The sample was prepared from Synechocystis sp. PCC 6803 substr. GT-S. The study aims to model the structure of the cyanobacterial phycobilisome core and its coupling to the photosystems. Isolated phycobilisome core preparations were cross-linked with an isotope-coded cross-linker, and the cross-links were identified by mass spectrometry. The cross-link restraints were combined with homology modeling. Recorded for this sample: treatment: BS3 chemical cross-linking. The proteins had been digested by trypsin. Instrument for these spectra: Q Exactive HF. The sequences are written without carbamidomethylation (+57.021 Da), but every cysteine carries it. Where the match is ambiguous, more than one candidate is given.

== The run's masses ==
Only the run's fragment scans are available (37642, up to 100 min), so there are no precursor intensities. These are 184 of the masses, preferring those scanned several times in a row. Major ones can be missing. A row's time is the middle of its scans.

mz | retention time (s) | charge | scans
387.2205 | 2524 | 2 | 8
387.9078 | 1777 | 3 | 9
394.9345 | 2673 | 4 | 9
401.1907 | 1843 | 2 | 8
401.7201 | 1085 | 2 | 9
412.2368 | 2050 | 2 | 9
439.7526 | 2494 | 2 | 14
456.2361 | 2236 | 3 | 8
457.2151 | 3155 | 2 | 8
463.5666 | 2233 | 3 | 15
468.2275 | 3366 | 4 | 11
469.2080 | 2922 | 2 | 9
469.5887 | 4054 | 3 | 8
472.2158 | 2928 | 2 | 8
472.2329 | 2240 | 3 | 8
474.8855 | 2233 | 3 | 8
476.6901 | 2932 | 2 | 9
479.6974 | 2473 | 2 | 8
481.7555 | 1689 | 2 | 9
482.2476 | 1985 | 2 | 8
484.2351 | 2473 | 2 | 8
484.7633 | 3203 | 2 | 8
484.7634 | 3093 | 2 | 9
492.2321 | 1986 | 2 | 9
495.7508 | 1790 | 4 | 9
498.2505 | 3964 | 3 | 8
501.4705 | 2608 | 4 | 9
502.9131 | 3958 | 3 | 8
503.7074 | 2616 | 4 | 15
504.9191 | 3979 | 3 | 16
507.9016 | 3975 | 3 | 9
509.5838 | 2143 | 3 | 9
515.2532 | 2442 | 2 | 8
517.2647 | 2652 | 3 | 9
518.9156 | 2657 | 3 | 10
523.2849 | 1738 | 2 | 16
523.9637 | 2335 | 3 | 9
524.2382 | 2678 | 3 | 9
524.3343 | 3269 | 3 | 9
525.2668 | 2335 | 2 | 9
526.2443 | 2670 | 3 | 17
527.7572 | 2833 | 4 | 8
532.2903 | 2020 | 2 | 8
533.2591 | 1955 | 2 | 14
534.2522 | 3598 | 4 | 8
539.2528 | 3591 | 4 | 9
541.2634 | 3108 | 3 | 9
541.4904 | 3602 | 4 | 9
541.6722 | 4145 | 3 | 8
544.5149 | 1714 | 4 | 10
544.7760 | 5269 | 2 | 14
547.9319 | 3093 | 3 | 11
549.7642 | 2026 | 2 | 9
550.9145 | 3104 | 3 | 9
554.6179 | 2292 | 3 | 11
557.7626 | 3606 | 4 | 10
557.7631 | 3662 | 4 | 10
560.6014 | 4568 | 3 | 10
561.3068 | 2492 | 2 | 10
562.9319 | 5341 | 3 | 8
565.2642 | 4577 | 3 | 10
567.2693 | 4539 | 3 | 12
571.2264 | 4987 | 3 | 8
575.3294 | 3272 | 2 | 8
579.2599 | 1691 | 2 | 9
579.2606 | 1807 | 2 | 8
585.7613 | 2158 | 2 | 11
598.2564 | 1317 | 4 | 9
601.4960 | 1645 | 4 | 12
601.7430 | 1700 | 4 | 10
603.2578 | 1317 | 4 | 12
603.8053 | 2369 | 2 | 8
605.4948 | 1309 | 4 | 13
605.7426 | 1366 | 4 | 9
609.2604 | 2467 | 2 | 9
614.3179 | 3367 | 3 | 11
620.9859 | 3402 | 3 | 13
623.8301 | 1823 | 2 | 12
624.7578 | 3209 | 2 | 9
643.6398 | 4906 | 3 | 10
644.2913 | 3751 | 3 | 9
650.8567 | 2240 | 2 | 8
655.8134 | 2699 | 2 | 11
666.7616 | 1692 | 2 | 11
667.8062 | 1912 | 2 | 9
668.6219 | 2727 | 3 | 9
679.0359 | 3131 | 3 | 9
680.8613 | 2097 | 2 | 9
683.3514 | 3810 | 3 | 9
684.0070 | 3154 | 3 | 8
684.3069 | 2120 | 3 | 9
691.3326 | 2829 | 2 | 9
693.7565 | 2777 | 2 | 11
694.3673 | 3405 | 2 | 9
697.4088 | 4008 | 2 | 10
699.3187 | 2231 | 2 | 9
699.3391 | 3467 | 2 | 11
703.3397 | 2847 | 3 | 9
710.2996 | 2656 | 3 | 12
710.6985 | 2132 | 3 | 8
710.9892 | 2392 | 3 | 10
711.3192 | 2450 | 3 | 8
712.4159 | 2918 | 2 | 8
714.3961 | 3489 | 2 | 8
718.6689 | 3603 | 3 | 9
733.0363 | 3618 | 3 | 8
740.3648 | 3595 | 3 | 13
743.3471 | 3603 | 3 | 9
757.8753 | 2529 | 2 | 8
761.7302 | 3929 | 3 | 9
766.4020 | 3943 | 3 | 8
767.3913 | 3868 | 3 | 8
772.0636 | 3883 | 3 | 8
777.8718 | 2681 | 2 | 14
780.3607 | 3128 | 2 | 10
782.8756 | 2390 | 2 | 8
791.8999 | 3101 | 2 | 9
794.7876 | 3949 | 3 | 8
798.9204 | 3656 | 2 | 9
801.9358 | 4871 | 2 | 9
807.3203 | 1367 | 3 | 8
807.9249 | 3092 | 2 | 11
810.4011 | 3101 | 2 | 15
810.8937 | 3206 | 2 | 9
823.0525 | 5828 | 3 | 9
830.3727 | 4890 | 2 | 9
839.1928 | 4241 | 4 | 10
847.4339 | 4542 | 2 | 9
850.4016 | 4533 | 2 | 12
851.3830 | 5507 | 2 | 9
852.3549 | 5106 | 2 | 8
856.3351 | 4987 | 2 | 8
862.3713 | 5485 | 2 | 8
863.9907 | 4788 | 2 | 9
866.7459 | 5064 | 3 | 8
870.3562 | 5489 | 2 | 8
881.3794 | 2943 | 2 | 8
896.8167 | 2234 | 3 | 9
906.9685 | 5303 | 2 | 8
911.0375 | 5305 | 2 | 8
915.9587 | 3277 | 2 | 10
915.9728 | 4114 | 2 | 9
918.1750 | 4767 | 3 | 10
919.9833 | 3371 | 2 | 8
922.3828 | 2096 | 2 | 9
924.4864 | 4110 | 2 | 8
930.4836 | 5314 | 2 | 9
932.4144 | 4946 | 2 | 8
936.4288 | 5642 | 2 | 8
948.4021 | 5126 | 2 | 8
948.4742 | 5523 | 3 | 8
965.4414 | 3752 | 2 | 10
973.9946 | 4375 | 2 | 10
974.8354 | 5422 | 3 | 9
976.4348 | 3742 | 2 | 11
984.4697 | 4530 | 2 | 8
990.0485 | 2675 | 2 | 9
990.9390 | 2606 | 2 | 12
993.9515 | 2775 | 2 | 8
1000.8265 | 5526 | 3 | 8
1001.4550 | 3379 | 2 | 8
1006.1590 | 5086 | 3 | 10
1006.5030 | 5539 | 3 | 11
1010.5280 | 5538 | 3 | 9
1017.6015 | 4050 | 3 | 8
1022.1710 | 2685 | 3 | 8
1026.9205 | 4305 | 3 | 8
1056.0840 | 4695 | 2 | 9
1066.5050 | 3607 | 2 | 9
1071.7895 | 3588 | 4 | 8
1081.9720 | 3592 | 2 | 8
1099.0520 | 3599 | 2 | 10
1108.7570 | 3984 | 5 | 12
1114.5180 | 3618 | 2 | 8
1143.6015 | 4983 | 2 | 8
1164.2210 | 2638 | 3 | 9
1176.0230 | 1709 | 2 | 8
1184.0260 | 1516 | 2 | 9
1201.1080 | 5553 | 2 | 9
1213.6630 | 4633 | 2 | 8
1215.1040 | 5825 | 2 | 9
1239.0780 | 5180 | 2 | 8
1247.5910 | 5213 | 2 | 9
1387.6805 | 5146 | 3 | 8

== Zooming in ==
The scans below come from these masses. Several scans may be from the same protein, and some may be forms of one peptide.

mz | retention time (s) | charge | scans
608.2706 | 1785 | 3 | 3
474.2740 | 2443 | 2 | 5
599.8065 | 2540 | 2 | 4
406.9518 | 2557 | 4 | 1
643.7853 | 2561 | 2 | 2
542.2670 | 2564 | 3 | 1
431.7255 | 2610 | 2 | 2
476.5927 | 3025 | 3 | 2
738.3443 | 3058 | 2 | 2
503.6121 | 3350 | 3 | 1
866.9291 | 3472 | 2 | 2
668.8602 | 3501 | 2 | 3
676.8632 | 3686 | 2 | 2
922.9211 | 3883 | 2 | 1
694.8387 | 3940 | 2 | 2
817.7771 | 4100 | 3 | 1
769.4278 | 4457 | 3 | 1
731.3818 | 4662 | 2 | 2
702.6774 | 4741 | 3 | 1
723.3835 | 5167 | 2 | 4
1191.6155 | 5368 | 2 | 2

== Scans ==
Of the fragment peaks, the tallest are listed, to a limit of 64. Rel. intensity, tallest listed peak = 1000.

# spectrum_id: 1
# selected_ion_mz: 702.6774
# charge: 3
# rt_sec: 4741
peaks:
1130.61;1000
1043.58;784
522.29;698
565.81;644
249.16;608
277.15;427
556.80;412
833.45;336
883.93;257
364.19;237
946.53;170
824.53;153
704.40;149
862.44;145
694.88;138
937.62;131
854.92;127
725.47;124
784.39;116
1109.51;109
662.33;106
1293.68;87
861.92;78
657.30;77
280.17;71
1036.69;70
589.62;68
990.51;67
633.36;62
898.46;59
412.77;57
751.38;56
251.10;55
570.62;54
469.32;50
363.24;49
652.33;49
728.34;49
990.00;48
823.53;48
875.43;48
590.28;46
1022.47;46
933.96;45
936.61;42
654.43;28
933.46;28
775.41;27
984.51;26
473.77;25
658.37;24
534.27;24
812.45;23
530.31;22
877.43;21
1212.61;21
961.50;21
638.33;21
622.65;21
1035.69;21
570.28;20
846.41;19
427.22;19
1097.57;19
Possible identities: {"LAQQYFFVSCSLQDMIR": 0.90}
Source protein: Glycogen phosphorylase (glgP, P73511)
Fragment ions: 534.27 y4, 662.33 y5, 775.41 y6, 862.44 y7, 1022.47 y8, 1109.51 y9, 751.38 b6, 898.46 b7

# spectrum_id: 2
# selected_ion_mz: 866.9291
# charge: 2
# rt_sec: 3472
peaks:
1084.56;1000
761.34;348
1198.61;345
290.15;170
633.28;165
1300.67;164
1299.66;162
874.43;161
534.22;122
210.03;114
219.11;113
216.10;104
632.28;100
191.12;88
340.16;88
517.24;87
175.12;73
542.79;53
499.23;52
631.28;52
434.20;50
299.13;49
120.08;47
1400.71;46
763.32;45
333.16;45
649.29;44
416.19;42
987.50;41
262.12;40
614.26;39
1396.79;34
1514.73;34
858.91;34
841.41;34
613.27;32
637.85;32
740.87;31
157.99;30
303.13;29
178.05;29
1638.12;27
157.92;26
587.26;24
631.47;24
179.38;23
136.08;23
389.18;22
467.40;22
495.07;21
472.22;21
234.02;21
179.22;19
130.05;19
Possible identities: {"AFNTTNPLIQVEDDR": 0.99}
Source protein: Glycogen phosphorylase (glgP, P73511)
Fragment ions: 175.12 y1, 290.15 y2, 534.22 y4, 633.28 y5, 761.34 y6, 874.43 y7, 987.50 y8, 1084.56 y9, 542.79 y9^2, 1198.61 y10, 1299.66 y11, 1400.71 y12, 1514.73 y13, 219.11 b2, 333.16 b3, 434.20 b4, 649.29 b6, 416.19 b4-H2O, 517.24 b5-H2O, 631.28 b6-H2O, 632.28 b6-NH3, 841.41 b8-H2O, 191.12 a2, 216.10 int. NT, 262.12 int. FN, 120.08 immonium F, 1300.67 y11 iso1

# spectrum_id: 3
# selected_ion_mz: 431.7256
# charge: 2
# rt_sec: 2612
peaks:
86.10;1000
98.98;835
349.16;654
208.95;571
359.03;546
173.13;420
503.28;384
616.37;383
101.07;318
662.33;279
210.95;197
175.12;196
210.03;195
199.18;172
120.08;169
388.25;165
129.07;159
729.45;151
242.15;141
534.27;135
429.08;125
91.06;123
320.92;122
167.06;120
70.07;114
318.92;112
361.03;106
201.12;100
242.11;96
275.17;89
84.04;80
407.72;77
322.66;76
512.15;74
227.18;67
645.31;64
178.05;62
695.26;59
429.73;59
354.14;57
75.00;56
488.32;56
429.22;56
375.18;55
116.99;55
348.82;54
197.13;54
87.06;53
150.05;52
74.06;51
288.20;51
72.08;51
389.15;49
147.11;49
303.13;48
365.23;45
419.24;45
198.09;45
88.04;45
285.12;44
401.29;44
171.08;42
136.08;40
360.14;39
Possible identities: {"SLQDMIR": 0.80}
Source protein: Glycogen phosphorylase (glgP, P73511), if the peptide is right
Fragment ions: 175.12 y1, 288.20 y2, 419.24 y3, 534.27 y4, 662.33 y5, 201.12 b2, 645.31 y5-NH3, 322.66 y5-H2O^2, 173.13 a2, 84.04 immonium Q-NH3, 86.10 immonium L/I, 88.04 immonium D, 101.07 immonium Q

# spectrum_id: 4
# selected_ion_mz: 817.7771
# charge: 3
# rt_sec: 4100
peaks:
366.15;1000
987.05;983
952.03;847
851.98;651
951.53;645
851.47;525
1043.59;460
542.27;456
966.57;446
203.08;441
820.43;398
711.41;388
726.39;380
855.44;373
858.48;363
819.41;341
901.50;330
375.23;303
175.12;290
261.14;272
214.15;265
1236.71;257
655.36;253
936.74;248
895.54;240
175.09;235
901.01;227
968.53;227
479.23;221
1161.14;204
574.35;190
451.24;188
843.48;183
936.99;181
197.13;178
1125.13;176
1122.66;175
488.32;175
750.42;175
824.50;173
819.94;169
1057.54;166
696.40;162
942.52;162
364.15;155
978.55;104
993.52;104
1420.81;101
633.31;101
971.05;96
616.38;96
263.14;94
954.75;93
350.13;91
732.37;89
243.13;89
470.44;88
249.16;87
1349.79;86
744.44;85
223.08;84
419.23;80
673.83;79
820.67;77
Possible identities: {"MAYLATVGSHAINGVAALHSQLVK": 0.99}
Source protein: Glycogen phosphorylase (glgP, P73511)
Fragment ions: 574.35 y5, 711.41 y6, 824.50 y7, 895.54 y8, 966.57 y9, 1122.66 y11, 1236.71 y12, 1349.79 y13, 1420.81 y14, 851.47 y17^2, 901.01 y18^2, 951.53 y19^2, 987.05 y20^2, 1043.59 y21^2, 1125.13 y22^2, 750.42 y22^3, 203.08 b2, 366.15 b3, 479.23 b4, 942.52 y19-H2O^2, 978.55 y20-NH3^2, 633.31 b6-H2O, 732.37 b7-H2O, 175.09 a2, 419.23 int. AYLA, 851.98 y17^2 iso1, 952.03 y19^2 iso1

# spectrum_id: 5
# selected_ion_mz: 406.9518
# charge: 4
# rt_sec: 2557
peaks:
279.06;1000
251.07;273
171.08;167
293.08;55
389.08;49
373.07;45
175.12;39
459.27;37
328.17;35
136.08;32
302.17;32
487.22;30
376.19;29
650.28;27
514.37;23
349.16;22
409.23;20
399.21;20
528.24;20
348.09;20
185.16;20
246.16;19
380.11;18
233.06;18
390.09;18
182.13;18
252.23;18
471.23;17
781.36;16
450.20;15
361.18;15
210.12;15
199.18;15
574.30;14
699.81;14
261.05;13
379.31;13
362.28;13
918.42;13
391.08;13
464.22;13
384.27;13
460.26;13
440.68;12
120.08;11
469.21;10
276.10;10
Possible identities: {"LLVDEHHYEWQR": 0.90}
Source protein: Glycogen phosphorylase (glgP, P73511)
Fragment ions: 175.12 y1, 781.36 y5, 918.42 y6, 528.24 y7^2, 650.28 y9^2, 699.81 y10^2, 199.18 a2, 136.08 immonium Y

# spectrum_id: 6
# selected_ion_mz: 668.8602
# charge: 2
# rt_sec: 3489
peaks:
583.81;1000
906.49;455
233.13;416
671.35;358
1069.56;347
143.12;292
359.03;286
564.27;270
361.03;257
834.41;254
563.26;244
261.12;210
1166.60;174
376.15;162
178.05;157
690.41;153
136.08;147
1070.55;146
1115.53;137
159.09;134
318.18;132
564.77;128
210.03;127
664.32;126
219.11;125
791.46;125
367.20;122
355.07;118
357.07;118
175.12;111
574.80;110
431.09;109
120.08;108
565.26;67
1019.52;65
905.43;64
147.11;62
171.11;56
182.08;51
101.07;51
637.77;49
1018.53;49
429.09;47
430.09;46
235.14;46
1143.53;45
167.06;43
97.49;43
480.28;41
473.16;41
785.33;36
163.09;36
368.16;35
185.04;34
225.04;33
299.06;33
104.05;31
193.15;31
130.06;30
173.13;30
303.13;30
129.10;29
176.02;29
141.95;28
Possible identities: {"GIPYDTPILGYK": 0.99}
Source protein: Glycogen phosphorylase (glgP, P73511)
Fragment ions: 147.11 y1, 367.20 y3, 480.28 y4, 690.41 y6, 791.46 y7, 906.49 y8, 1069.56 y9, 1166.60 y10, 583.81 y10^2, 171.11 b2, 129.10 y1-H2O, 574.80 y10-H2O^2, 143.12 a2, 376.15 int. PYD, 136.08 immonium Y

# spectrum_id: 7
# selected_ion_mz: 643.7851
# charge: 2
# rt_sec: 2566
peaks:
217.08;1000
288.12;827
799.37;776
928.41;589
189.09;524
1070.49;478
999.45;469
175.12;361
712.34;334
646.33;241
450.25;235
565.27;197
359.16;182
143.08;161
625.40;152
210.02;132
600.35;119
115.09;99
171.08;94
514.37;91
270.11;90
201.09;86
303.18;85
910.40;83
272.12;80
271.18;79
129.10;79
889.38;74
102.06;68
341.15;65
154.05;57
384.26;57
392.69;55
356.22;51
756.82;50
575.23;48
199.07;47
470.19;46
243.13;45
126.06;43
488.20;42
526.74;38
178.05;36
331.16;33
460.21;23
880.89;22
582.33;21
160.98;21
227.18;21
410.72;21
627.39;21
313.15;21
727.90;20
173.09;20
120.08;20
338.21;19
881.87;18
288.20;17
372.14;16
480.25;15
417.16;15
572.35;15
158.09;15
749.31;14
Possible identities: {"SEAAESFDFQR": 0.99}
Source protein: Glycogen phosphorylase (glgP, P73511)
Fragment ions: 175.12 y1, 303.18 y2, 450.25 y3, 565.27 y4, 712.34 y5, 799.37 y6, 928.41 y7, 999.45 y8, 1070.49 y9, 217.08 b2, 288.12 b3, 359.16 b4, 488.20 b5, 575.23 b6, 158.09 y1-NH3, 910.40 y7-H2O, 526.74 y9-H2O^2, 199.07 b2-H2O, 270.11 b3-H2O, 341.15 b4-H2O, 470.19 b5-H2O, 189.09 a2, 331.16 a4, 460.21 a5, 115.09 int. AA-CO, 143.08 int. AA, 173.09 int. EA-CO, 201.09 int. EA, 272.12 int. EAA, 102.06 immonium E, 120.08 immonium F

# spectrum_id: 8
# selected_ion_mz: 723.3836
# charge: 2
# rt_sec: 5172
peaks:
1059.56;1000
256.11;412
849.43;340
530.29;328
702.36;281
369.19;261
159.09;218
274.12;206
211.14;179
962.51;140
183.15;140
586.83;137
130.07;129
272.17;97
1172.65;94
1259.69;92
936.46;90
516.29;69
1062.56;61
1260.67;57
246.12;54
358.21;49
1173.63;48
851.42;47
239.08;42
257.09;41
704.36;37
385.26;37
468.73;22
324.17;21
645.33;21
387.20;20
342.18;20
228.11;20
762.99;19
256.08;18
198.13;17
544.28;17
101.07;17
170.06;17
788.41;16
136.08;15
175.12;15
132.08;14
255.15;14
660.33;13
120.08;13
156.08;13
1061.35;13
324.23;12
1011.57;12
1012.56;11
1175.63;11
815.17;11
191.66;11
Possible identities: {"WSLPLFGEMLPR": 0.99}
Source protein: Glycogen phosphorylase (glgP, P73511)
Fragment ions: 175.12 y1, 272.17 y2, 385.26 y3, 516.29 y4, 645.33 y5, 702.36 y6, 849.43 y7, 962.51 y8, 1059.56 y9, 530.29 y9^2, 1172.65 y10, 586.83 y10^2, 1259.69 y11, 274.12 b2, 387.20 b3, 255.15 y2-NH3, 256.11 b2-H2O, 369.19 b3-H2O, 246.12 a2, 183.15 int. LP-CO, 211.14 int. LP, 324.23 int. LPL, 358.21 int. PLF, 544.28 int. PLFGE, 120.08 immonium F, 159.09 immonium W

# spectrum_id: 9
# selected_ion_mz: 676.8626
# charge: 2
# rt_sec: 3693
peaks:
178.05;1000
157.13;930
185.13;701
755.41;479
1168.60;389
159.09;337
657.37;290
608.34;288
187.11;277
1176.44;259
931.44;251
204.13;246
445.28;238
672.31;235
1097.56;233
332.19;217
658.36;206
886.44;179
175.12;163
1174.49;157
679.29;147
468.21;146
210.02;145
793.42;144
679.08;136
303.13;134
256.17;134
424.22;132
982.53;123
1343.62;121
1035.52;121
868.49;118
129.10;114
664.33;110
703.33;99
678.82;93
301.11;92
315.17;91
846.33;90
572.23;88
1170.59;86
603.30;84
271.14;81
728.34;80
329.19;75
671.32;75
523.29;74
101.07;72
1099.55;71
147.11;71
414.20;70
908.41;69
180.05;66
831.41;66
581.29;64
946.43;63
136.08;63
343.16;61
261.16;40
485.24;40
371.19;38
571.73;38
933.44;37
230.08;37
Possible identities: {"ALADNLFYLQGK": 0.99}
Source protein: Glycogen phosphorylase (glgP, P73511)
Fragment ions: 147.11 y1, 204.13 y2, 332.19 y3, 445.28 y4, 608.34 y5, 755.41 y6, 868.49 y7, 982.53 y8, 1097.56 y9, 1168.60 y10, 185.13 b2, 256.17 b3, 371.19 b4, 485.24 b5, 129.10 y1-H2O, 187.11 y2-NH3, 315.17 y3-NH3, 468.21 b5-NH3, 581.29 b6-NH3, 157.13 a2, 230.08 int. DN, 301.11 int. ADN, 343.16 int. DNL, 414.20 int. LADN, 424.22 int. LFY, 101.07 immonium Q, 136.08 immonium Y
Probably co-isolated: DVWGTQPNWDDIYQHR (3+), giving 175.12 y1, 603.30 y4, 831.41 y6, 946.43 y7, 1343.62 y10

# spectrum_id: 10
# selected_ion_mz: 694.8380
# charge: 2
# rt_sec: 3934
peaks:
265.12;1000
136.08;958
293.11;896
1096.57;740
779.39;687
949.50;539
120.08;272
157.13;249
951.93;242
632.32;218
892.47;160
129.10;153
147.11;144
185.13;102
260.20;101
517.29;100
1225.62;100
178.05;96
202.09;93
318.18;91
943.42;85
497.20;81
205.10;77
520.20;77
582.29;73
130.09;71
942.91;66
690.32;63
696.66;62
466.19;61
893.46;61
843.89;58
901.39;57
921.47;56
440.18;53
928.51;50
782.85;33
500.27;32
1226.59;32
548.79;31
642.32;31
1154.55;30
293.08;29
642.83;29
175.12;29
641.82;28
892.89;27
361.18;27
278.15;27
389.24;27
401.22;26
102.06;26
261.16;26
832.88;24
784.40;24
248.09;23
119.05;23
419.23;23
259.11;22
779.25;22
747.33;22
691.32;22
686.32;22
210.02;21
Possible identities: {"YEFGIFDQEIK": 0.99}
Source protein: Glycogen phosphorylase (glgP, P73511)
Fragment ions: 147.11 y1, 260.20 y2, 389.24 y3, 517.29 y4, 632.32 y5, 779.39 y6, 892.47 y7, 949.50 y8, 1096.57 y9, 548.79 y9^2, 1225.62 y10, 293.11 b2, 440.18 b3, 497.20 b4, 129.10 y1-H2O, 130.09 y1-NH3, 500.27 y4-NH3, 265.12 a2, 686.32 prec-NH3^2, 205.10 int. FG, 261.16 int. IF, 318.18 int. FGI, 520.20 int. FDQE, 102.06 immonium E, 120.08 immonium F, 136.08 immonium Y

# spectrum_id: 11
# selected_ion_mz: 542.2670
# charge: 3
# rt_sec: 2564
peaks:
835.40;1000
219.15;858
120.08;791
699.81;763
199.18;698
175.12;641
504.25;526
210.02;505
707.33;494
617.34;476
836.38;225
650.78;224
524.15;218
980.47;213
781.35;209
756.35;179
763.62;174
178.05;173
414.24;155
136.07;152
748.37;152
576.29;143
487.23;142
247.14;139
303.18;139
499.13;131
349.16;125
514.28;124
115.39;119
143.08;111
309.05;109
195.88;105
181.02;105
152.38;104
Possible identities: {"LLVDEHHYEWQR": 0.99}
Source protein: Glycogen phosphorylase (glgP, P73511)
Fragment ions: 175.12 y1, 303.18 y2, 699.81 y10^2, 756.35 y11^2, 504.25 b8^2, 199.18 a2, 136.07 immonium Y

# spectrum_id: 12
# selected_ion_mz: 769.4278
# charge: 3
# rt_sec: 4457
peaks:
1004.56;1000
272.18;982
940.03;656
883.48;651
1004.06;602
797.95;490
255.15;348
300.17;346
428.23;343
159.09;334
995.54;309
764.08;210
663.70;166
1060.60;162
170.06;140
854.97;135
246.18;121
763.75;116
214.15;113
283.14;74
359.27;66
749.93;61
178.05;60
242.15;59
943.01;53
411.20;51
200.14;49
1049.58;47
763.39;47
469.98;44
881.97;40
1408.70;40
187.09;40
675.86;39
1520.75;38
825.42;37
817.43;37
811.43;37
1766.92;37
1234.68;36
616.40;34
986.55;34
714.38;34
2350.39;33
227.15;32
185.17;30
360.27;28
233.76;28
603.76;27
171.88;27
Possible identities: {"WLQLGNPWEIARPESAVLVK": 0.90}
Source protein: Glycogen phosphorylase (glgP, P73511)
Fragment ions: 246.18 y2, 359.27 y3, 616.40 y6, 797.95 y14^2, 854.97 y15^2, 883.48 y16^2, 940.03 y17^2, 1004.06 y18^2, 1060.60 y19^2, 300.17 b2, 428.23 b3, 995.54 y18-NH3^2, 411.20 b3-NH3, 272.18 a2, 763.75 prec-NH3^3, 214.15 int. LQ-CO, 242.15 int. LQ, 159.09 immonium W, 764.08 prec-NH3^3 iso1, 1004.56 y18^2 iso1

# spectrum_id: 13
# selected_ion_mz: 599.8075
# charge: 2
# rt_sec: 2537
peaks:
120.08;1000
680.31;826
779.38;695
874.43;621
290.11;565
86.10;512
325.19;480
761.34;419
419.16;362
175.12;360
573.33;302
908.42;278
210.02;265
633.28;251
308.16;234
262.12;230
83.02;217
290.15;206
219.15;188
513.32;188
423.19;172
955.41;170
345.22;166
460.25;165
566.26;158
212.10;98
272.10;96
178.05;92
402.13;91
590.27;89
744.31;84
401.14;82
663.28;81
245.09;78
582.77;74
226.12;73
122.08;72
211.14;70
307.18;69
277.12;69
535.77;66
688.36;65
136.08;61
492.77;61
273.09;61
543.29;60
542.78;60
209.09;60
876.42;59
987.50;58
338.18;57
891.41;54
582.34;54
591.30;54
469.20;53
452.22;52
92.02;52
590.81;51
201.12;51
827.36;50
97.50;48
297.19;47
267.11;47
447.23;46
Against scan 2, this peptide measures about 534.24 Da lighter. Shared peaks include that scan's y1, y2, y5, y6, y7, y8 and y9^2.
Possible identities: {"NPLIQVEDDR": 0.99}
Source protein: Glycogen phosphorylase (glgP, P73511)
Fragment ions: 175.12 y1, 290.15 y2, 633.28 y5, 761.34 y6, 874.43 y7, 987.50 y8, 542.78 y9^2, 212.10 b2, 325.19 b3, 744.31 y6-NH3, 307.18 b3-H2O, 308.16 b3-NH3, 297.19 a3, 86.10 immonium L/I

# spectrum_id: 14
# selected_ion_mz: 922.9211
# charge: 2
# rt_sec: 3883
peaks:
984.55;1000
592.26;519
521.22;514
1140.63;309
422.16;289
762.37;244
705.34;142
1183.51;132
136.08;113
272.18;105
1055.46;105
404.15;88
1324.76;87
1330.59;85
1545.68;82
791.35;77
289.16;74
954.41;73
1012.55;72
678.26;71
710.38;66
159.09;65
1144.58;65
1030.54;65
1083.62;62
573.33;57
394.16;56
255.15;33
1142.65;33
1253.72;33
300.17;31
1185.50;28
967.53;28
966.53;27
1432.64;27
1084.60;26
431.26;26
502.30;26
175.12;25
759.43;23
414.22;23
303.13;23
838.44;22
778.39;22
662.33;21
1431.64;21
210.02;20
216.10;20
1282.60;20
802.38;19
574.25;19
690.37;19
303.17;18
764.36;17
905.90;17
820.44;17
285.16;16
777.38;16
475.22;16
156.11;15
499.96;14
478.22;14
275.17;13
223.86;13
Possible identities: {"WLNTFQTYLNCDNR": 0.99}
Source protein: Glycogen phosphorylase (glgP, P73511)
Fragment ions: 175.12 y1, 289.16 y2, 678.26 y5, 791.35 y6, 954.41 y7, 1055.46 y8, 1183.51 y9, 592.26 y9^2, 1330.59 y10, 1431.64 y11, 1545.68 y12, 300.17 b2, 414.22 b3, 662.33 b5, 272.18 a2, 136.08 immonium Y, 159.09 immonium W, 1432.64 y11 iso1

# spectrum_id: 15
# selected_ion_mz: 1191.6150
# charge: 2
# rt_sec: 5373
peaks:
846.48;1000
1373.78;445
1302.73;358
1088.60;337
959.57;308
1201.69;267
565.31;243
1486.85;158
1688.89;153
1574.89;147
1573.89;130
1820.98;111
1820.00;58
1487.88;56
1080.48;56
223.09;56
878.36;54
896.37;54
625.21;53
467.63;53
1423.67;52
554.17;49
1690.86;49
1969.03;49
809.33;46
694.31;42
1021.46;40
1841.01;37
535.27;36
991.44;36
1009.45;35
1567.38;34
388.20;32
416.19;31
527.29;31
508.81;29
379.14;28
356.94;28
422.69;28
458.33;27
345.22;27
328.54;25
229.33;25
Possible identities: {"LAACFMDSLATLEIPAIGYGIR": 0.99}
Source protein: Glycogen phosphorylase (glgP, P73511)
Fragment ions: 345.22 y3, 565.31 y5, 846.48 y8, 959.57 y9, 1088.60 y10, 1201.69 y11, 1302.73 y12, 1373.78 y13, 1486.85 y14, 1573.89 y15, 416.19 b4, 694.31 b6, 809.33 b7, 896.37 b8, 1009.45 b9, 1080.48 b10, 1423.67 b13, 878.36 b8-H2O, 991.44 b9-H2O, 388.20 a4, 379.14 int. ACF, 554.17 int. CFMD, 1574.89 y15 iso1

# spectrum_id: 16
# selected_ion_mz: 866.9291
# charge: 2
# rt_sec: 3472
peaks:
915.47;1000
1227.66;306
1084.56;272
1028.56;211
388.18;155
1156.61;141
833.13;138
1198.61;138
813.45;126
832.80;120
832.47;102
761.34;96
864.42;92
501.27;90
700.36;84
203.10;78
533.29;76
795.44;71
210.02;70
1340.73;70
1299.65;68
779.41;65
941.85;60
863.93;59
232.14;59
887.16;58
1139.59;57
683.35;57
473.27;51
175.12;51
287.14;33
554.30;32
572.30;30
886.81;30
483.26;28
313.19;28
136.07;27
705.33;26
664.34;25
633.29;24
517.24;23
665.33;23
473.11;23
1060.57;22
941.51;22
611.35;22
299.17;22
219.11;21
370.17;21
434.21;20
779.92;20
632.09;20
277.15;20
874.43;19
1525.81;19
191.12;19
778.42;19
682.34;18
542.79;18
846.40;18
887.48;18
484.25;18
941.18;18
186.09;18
Same precursor as scan 2 and at about the same time. The peaks in common include scan 2's y1, y5, y6, y7, y9, y9^2, y10 and y11.
Possible identities: {"AFNTTNPLIQVEDDR": 0.99}
Source protein: Glycogen phosphorylase (glgP, P73511)
Fragment ions: 175.12 y1, 633.29 y5, 761.34 y6, 874.43 y7, 1084.56 y9, 542.79 y9^2, 1198.61 y10, 1299.65 y11, 219.11 b2, 434.21 b4, 517.24 b5-H2O, 191.12 a2

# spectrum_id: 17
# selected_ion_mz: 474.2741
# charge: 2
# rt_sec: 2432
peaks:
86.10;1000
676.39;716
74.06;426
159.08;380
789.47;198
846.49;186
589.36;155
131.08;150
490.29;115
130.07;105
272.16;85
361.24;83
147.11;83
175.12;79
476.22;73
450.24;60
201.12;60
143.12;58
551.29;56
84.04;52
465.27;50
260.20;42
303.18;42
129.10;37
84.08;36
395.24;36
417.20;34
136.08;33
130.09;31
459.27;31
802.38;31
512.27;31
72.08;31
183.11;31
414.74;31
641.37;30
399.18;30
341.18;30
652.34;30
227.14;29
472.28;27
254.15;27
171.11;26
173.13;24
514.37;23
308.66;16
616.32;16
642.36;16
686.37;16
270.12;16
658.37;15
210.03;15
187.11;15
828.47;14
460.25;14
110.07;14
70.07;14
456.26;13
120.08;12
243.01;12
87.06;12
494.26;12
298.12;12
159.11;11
Possible identities: {"TGLSVETLK": 0.99}
Source protein: Glycogen phosphorylase (glgP, P73511)
Fragment ions: 147.11 y1, 260.20 y2, 361.24 y3, 490.29 y4, 589.36 y5, 676.39 y6, 789.47 y7, 395.24 y7^2, 846.49 y8, 159.08 b2, 272.16 b3, 129.10 y1-H2O, 130.09 y1-NH3, 472.28 y4-H2O, 658.37 y6-H2O, 414.74 y8-H2O^2, 254.15 b3-H2O, 341.18 b4-H2O, 74.06 a1, 131.08 a2, 465.27 prec-H2O^2, 143.12 int. GL-CO, 159.11 int. SV-CO, 171.11 int. GL, 173.13 int. LS-CO, 183.11 int. LS-H2O, 187.11 int. SV, 201.12 int. LS, 417.20 int. SVET, 72.08 immonium V, 84.04 immonium E-H2O, 84.08 immonium K-NH3, 86.10 immonium L/I

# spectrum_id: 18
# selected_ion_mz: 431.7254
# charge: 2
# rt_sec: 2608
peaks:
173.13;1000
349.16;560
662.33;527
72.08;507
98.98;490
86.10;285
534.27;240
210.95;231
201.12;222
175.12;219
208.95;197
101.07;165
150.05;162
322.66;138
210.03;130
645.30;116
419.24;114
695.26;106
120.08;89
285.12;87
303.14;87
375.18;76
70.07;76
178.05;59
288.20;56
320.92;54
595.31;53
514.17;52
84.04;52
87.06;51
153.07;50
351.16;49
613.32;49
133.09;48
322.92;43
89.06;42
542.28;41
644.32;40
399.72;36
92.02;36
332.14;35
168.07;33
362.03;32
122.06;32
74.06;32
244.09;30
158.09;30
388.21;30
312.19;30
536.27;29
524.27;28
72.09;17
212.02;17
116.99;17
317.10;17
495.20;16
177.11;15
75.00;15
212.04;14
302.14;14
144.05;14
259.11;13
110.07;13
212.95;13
Possible identities: {"SLQDMIR": 0.99}
Source protein: Glycogen phosphorylase (glgP, P73511)
Fragment ions: 175.12 y1, 288.20 y2, 419.24 y3, 534.27 y4, 662.33 y5, 388.21 y6^2, 201.12 b2, 158.09 y1-NH3, 644.32 y5-H2O, 645.30 y5-NH3, 322.66 y5-H2O^2, 173.13 a2, 244.09 int. QD, 84.04 immonium Q-NH3, 86.10 immonium L/I, 101.07 immonium Q

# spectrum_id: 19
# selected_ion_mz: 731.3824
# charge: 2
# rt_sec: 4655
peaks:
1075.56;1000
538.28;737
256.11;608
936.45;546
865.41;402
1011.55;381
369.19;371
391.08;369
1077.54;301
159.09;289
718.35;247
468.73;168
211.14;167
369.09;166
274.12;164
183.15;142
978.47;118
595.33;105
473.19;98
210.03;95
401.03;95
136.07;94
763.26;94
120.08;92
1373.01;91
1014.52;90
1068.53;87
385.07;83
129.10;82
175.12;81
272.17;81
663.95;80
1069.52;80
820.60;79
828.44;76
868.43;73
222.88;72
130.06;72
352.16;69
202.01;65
Compared with scan 8, the neutral mass is about 16.00 Da heavier. Recurring here: that scan's b2, y1 and y2. Moved by the same mass, divided by the ion's charge: that scan's y6 to 718.35, y7 to 865.41, y9 to 1075.56, y9^2 to 538.28.
Possible identities: {"WSLPLFGEM[Oxidation]LPR": 0.99}
Source protein: Glycogen phosphorylase (glgP, P73511)
Fragment ions: 175.12 y1, 272.17 y2, 718.35 y6, 865.41 y7, 1075.56 y9, 538.28 y9^2, 274.12 b2, 1011.55 y9-CH4SO, 256.11 b2-H2O, 369.19 b3-H2O, 183.15 int. LP-CO, 211.14 int. LP, 120.08 immonium F, 159.09 immonium W

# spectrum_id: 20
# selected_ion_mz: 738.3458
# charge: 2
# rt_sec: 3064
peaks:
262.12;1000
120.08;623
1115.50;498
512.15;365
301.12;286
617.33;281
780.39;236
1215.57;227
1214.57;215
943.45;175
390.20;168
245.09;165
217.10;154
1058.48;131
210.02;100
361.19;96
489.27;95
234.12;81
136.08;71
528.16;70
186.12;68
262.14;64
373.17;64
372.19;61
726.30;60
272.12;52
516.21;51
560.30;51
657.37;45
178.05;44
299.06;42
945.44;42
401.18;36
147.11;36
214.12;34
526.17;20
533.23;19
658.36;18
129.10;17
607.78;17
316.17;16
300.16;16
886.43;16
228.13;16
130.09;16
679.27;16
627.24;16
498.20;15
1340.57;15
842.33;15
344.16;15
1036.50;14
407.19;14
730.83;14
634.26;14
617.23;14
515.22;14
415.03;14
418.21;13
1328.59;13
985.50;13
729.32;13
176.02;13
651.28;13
Possible identities: {"FNVGDYYGAVQDK": 0.99}
Source protein: Glycogen phosphorylase (glgP, P73511)
Fragment ions: 147.11 y1, 262.14 y2, 390.20 y3, 489.27 y4, 560.30 y5, 617.33 y6, 780.39 y7, 943.45 y8, 1058.48 y9, 1115.50 y10, 607.78 y11^2, 1328.59 y12, 262.12 b2, 361.19 b3, 418.21 b4, 533.23 b5, 129.10 y1-H2O, 130.09 y1-NH3, 372.19 y3-H2O, 373.17 y3-NH3, 300.16 y6-H2O^2, 245.09 b2-NH3, 344.16 b3-NH3, 401.18 b4-NH3, 515.22 b5-H2O, 516.21 b5-NH3, 679.27 b6-NH3, 842.33 b7-NH3, 234.12 a2, 186.12 int. NV-CO, 214.12 int. NV, 228.13 int. VQ, 272.12 int. VGD, 120.08 immonium F, 136.08 immonium Y

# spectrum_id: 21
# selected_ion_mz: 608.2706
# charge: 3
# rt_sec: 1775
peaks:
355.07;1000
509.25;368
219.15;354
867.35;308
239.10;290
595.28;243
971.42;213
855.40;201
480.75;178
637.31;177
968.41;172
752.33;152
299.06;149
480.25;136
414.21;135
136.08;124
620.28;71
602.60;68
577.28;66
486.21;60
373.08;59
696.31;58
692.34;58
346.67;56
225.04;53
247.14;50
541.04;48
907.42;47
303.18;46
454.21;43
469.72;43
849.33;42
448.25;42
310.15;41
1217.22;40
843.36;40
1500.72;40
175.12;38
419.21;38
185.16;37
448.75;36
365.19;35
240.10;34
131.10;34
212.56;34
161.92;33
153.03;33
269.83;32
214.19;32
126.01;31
Possible identities: {"LGGHTEPYTDDQGNYR": 0.99}
Source protein: Glycogen phosphorylase (glgP, P73511)
Fragment ions: 175.12 y1, 509.25 y4, 637.31 y5, 752.33 y6, 867.35 y7, 968.41 y8, 365.19 b4, 595.28 b6, 692.34 b7, 346.67 b7^2, 855.40 b8, 620.28 y5-NH3, 577.28 b6-H2O, 469.72 b9-H2O^2, 602.60 prec-NH3^3, 136.08 immonium Y

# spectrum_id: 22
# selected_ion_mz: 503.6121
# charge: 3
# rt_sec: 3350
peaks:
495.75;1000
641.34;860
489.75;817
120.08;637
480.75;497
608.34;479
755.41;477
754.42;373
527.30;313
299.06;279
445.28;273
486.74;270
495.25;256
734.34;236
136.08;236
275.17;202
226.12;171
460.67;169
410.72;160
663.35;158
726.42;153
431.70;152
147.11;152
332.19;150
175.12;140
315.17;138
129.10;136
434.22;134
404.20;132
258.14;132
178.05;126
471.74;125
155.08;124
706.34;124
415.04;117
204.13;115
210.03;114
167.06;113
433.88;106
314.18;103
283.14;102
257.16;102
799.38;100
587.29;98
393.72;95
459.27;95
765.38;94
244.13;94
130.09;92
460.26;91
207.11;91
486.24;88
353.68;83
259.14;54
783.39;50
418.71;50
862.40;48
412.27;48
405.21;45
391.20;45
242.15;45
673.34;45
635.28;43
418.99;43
Compared with scan 9, the neutral mass is about 156.10 Da heavier. Recurring here: that scan's y1, y2, y3, y4, y5 and y6. Moved by the same mass: scan 9's b3 to 412.27 (b4 here), b4 to 527.30 (b5 here), b5 to 641.34 (b6 here).
Possible identities: {"RALADNLFYLQGK": 0.99}
Source protein: Glycogen phosphorylase (glgP, P73511)
Fragment ions: 147.11 y1, 204.13 y2, 332.19 y3, 445.28 y4, 608.34 y5, 755.41 y6, 412.27 b4, 527.30 b5, 641.34 b6, 754.42 b7, 129.10 y1-H2O, 130.09 y1-NH3, 314.18 y3-H2O, 315.17 y3-NH3, 726.42 a7, 120.08 immonium F, 136.08 immonium Y

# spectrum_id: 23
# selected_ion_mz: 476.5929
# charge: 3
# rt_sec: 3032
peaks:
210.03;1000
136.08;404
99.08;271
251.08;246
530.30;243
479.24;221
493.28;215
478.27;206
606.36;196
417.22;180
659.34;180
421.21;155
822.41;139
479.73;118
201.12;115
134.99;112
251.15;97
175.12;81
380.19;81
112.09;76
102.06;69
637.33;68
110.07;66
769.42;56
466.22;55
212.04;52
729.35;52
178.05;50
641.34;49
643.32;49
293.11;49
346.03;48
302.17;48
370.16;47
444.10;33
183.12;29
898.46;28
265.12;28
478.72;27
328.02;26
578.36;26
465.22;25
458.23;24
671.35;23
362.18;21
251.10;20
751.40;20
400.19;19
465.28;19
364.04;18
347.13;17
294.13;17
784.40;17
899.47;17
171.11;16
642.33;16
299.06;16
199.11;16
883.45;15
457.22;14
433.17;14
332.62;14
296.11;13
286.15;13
Possible identities: {"HLEIIYEINQR": 0.99}
Source protein: Glycogen phosphorylase (glgP, P73511)
Fragment ions: 175.12 y1, 417.22 y3, 530.30 y4, 659.34 y5, 822.41 y6, 251.15 b2, 380.19 b3, 493.28 b4, 606.36 b5, 769.42 b6, 898.46 b7, 286.15 y2-NH3, 400.19 y3-NH3, 641.34 y5-H2O, 362.18 b3-H2O, 751.40 b6-H2O, 465.28 a4, 578.36 a5, 102.06 immonium E, 110.07 immonium H, 112.09 immonium R-NH3, 136.08 immonium Y

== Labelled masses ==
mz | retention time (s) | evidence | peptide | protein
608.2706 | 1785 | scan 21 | LGGHTEPYTDDQGNYR | glgP
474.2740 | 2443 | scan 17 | TGLSVETLK | glgP
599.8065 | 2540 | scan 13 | NPLIQVEDDR | glgP
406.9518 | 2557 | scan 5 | LLVDEHHYEWQR | glgP
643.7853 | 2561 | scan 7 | SEAAESFDFQR | glgP
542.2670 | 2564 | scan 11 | LLVDEHHYEWQR | glgP
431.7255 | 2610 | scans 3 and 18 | SLQDMIR | glgP
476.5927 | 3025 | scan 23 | HLEIIYEINQR | glgP
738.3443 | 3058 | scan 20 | FNVGDYYGAVQDK | glgP
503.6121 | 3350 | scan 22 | RALADNLFYLQGK | glgP
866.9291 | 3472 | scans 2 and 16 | AFNTTNPLIQVEDDR | glgP
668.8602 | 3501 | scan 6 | GIPYDTPILGYK | glgP
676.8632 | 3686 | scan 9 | ALADNLFYLQGK | glgP
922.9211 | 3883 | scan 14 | WLNTFQTYLNCDNR | glgP
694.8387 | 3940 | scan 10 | YEFGIFDQEIK | glgP
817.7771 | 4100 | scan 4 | MAYLATVGSHAINGVAALHSQLVK | glgP
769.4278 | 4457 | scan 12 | WLQLGNPWEIARPESAVLVK | glgP
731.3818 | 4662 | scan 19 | WSLPLFGEM[Oxidation]LPR | glgP
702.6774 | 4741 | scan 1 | LAQQYFFVSCSLQDMIR | glgP
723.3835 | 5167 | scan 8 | WSLPLFGEMLPR | glgP
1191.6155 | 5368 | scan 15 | LAACFMDSLATLEIPAIGYGIR | glgP

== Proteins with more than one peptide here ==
- Scans 1, 2, 4, 5, 6, 7, 8, 9, 10, 11, 12, 13, 14, 15, 16, 17, 18, 19, 20, 21, 22 and 23: 19 peptides of Glycogen phosphorylase (glgP, P73511). These scans cover residues 7-43, 69-82, 141-173, 184-219, 230-241, 253-276, 300-316, 351-362, 386-408 and 440-463 of its 849 residues. Scan 3 may belong here too.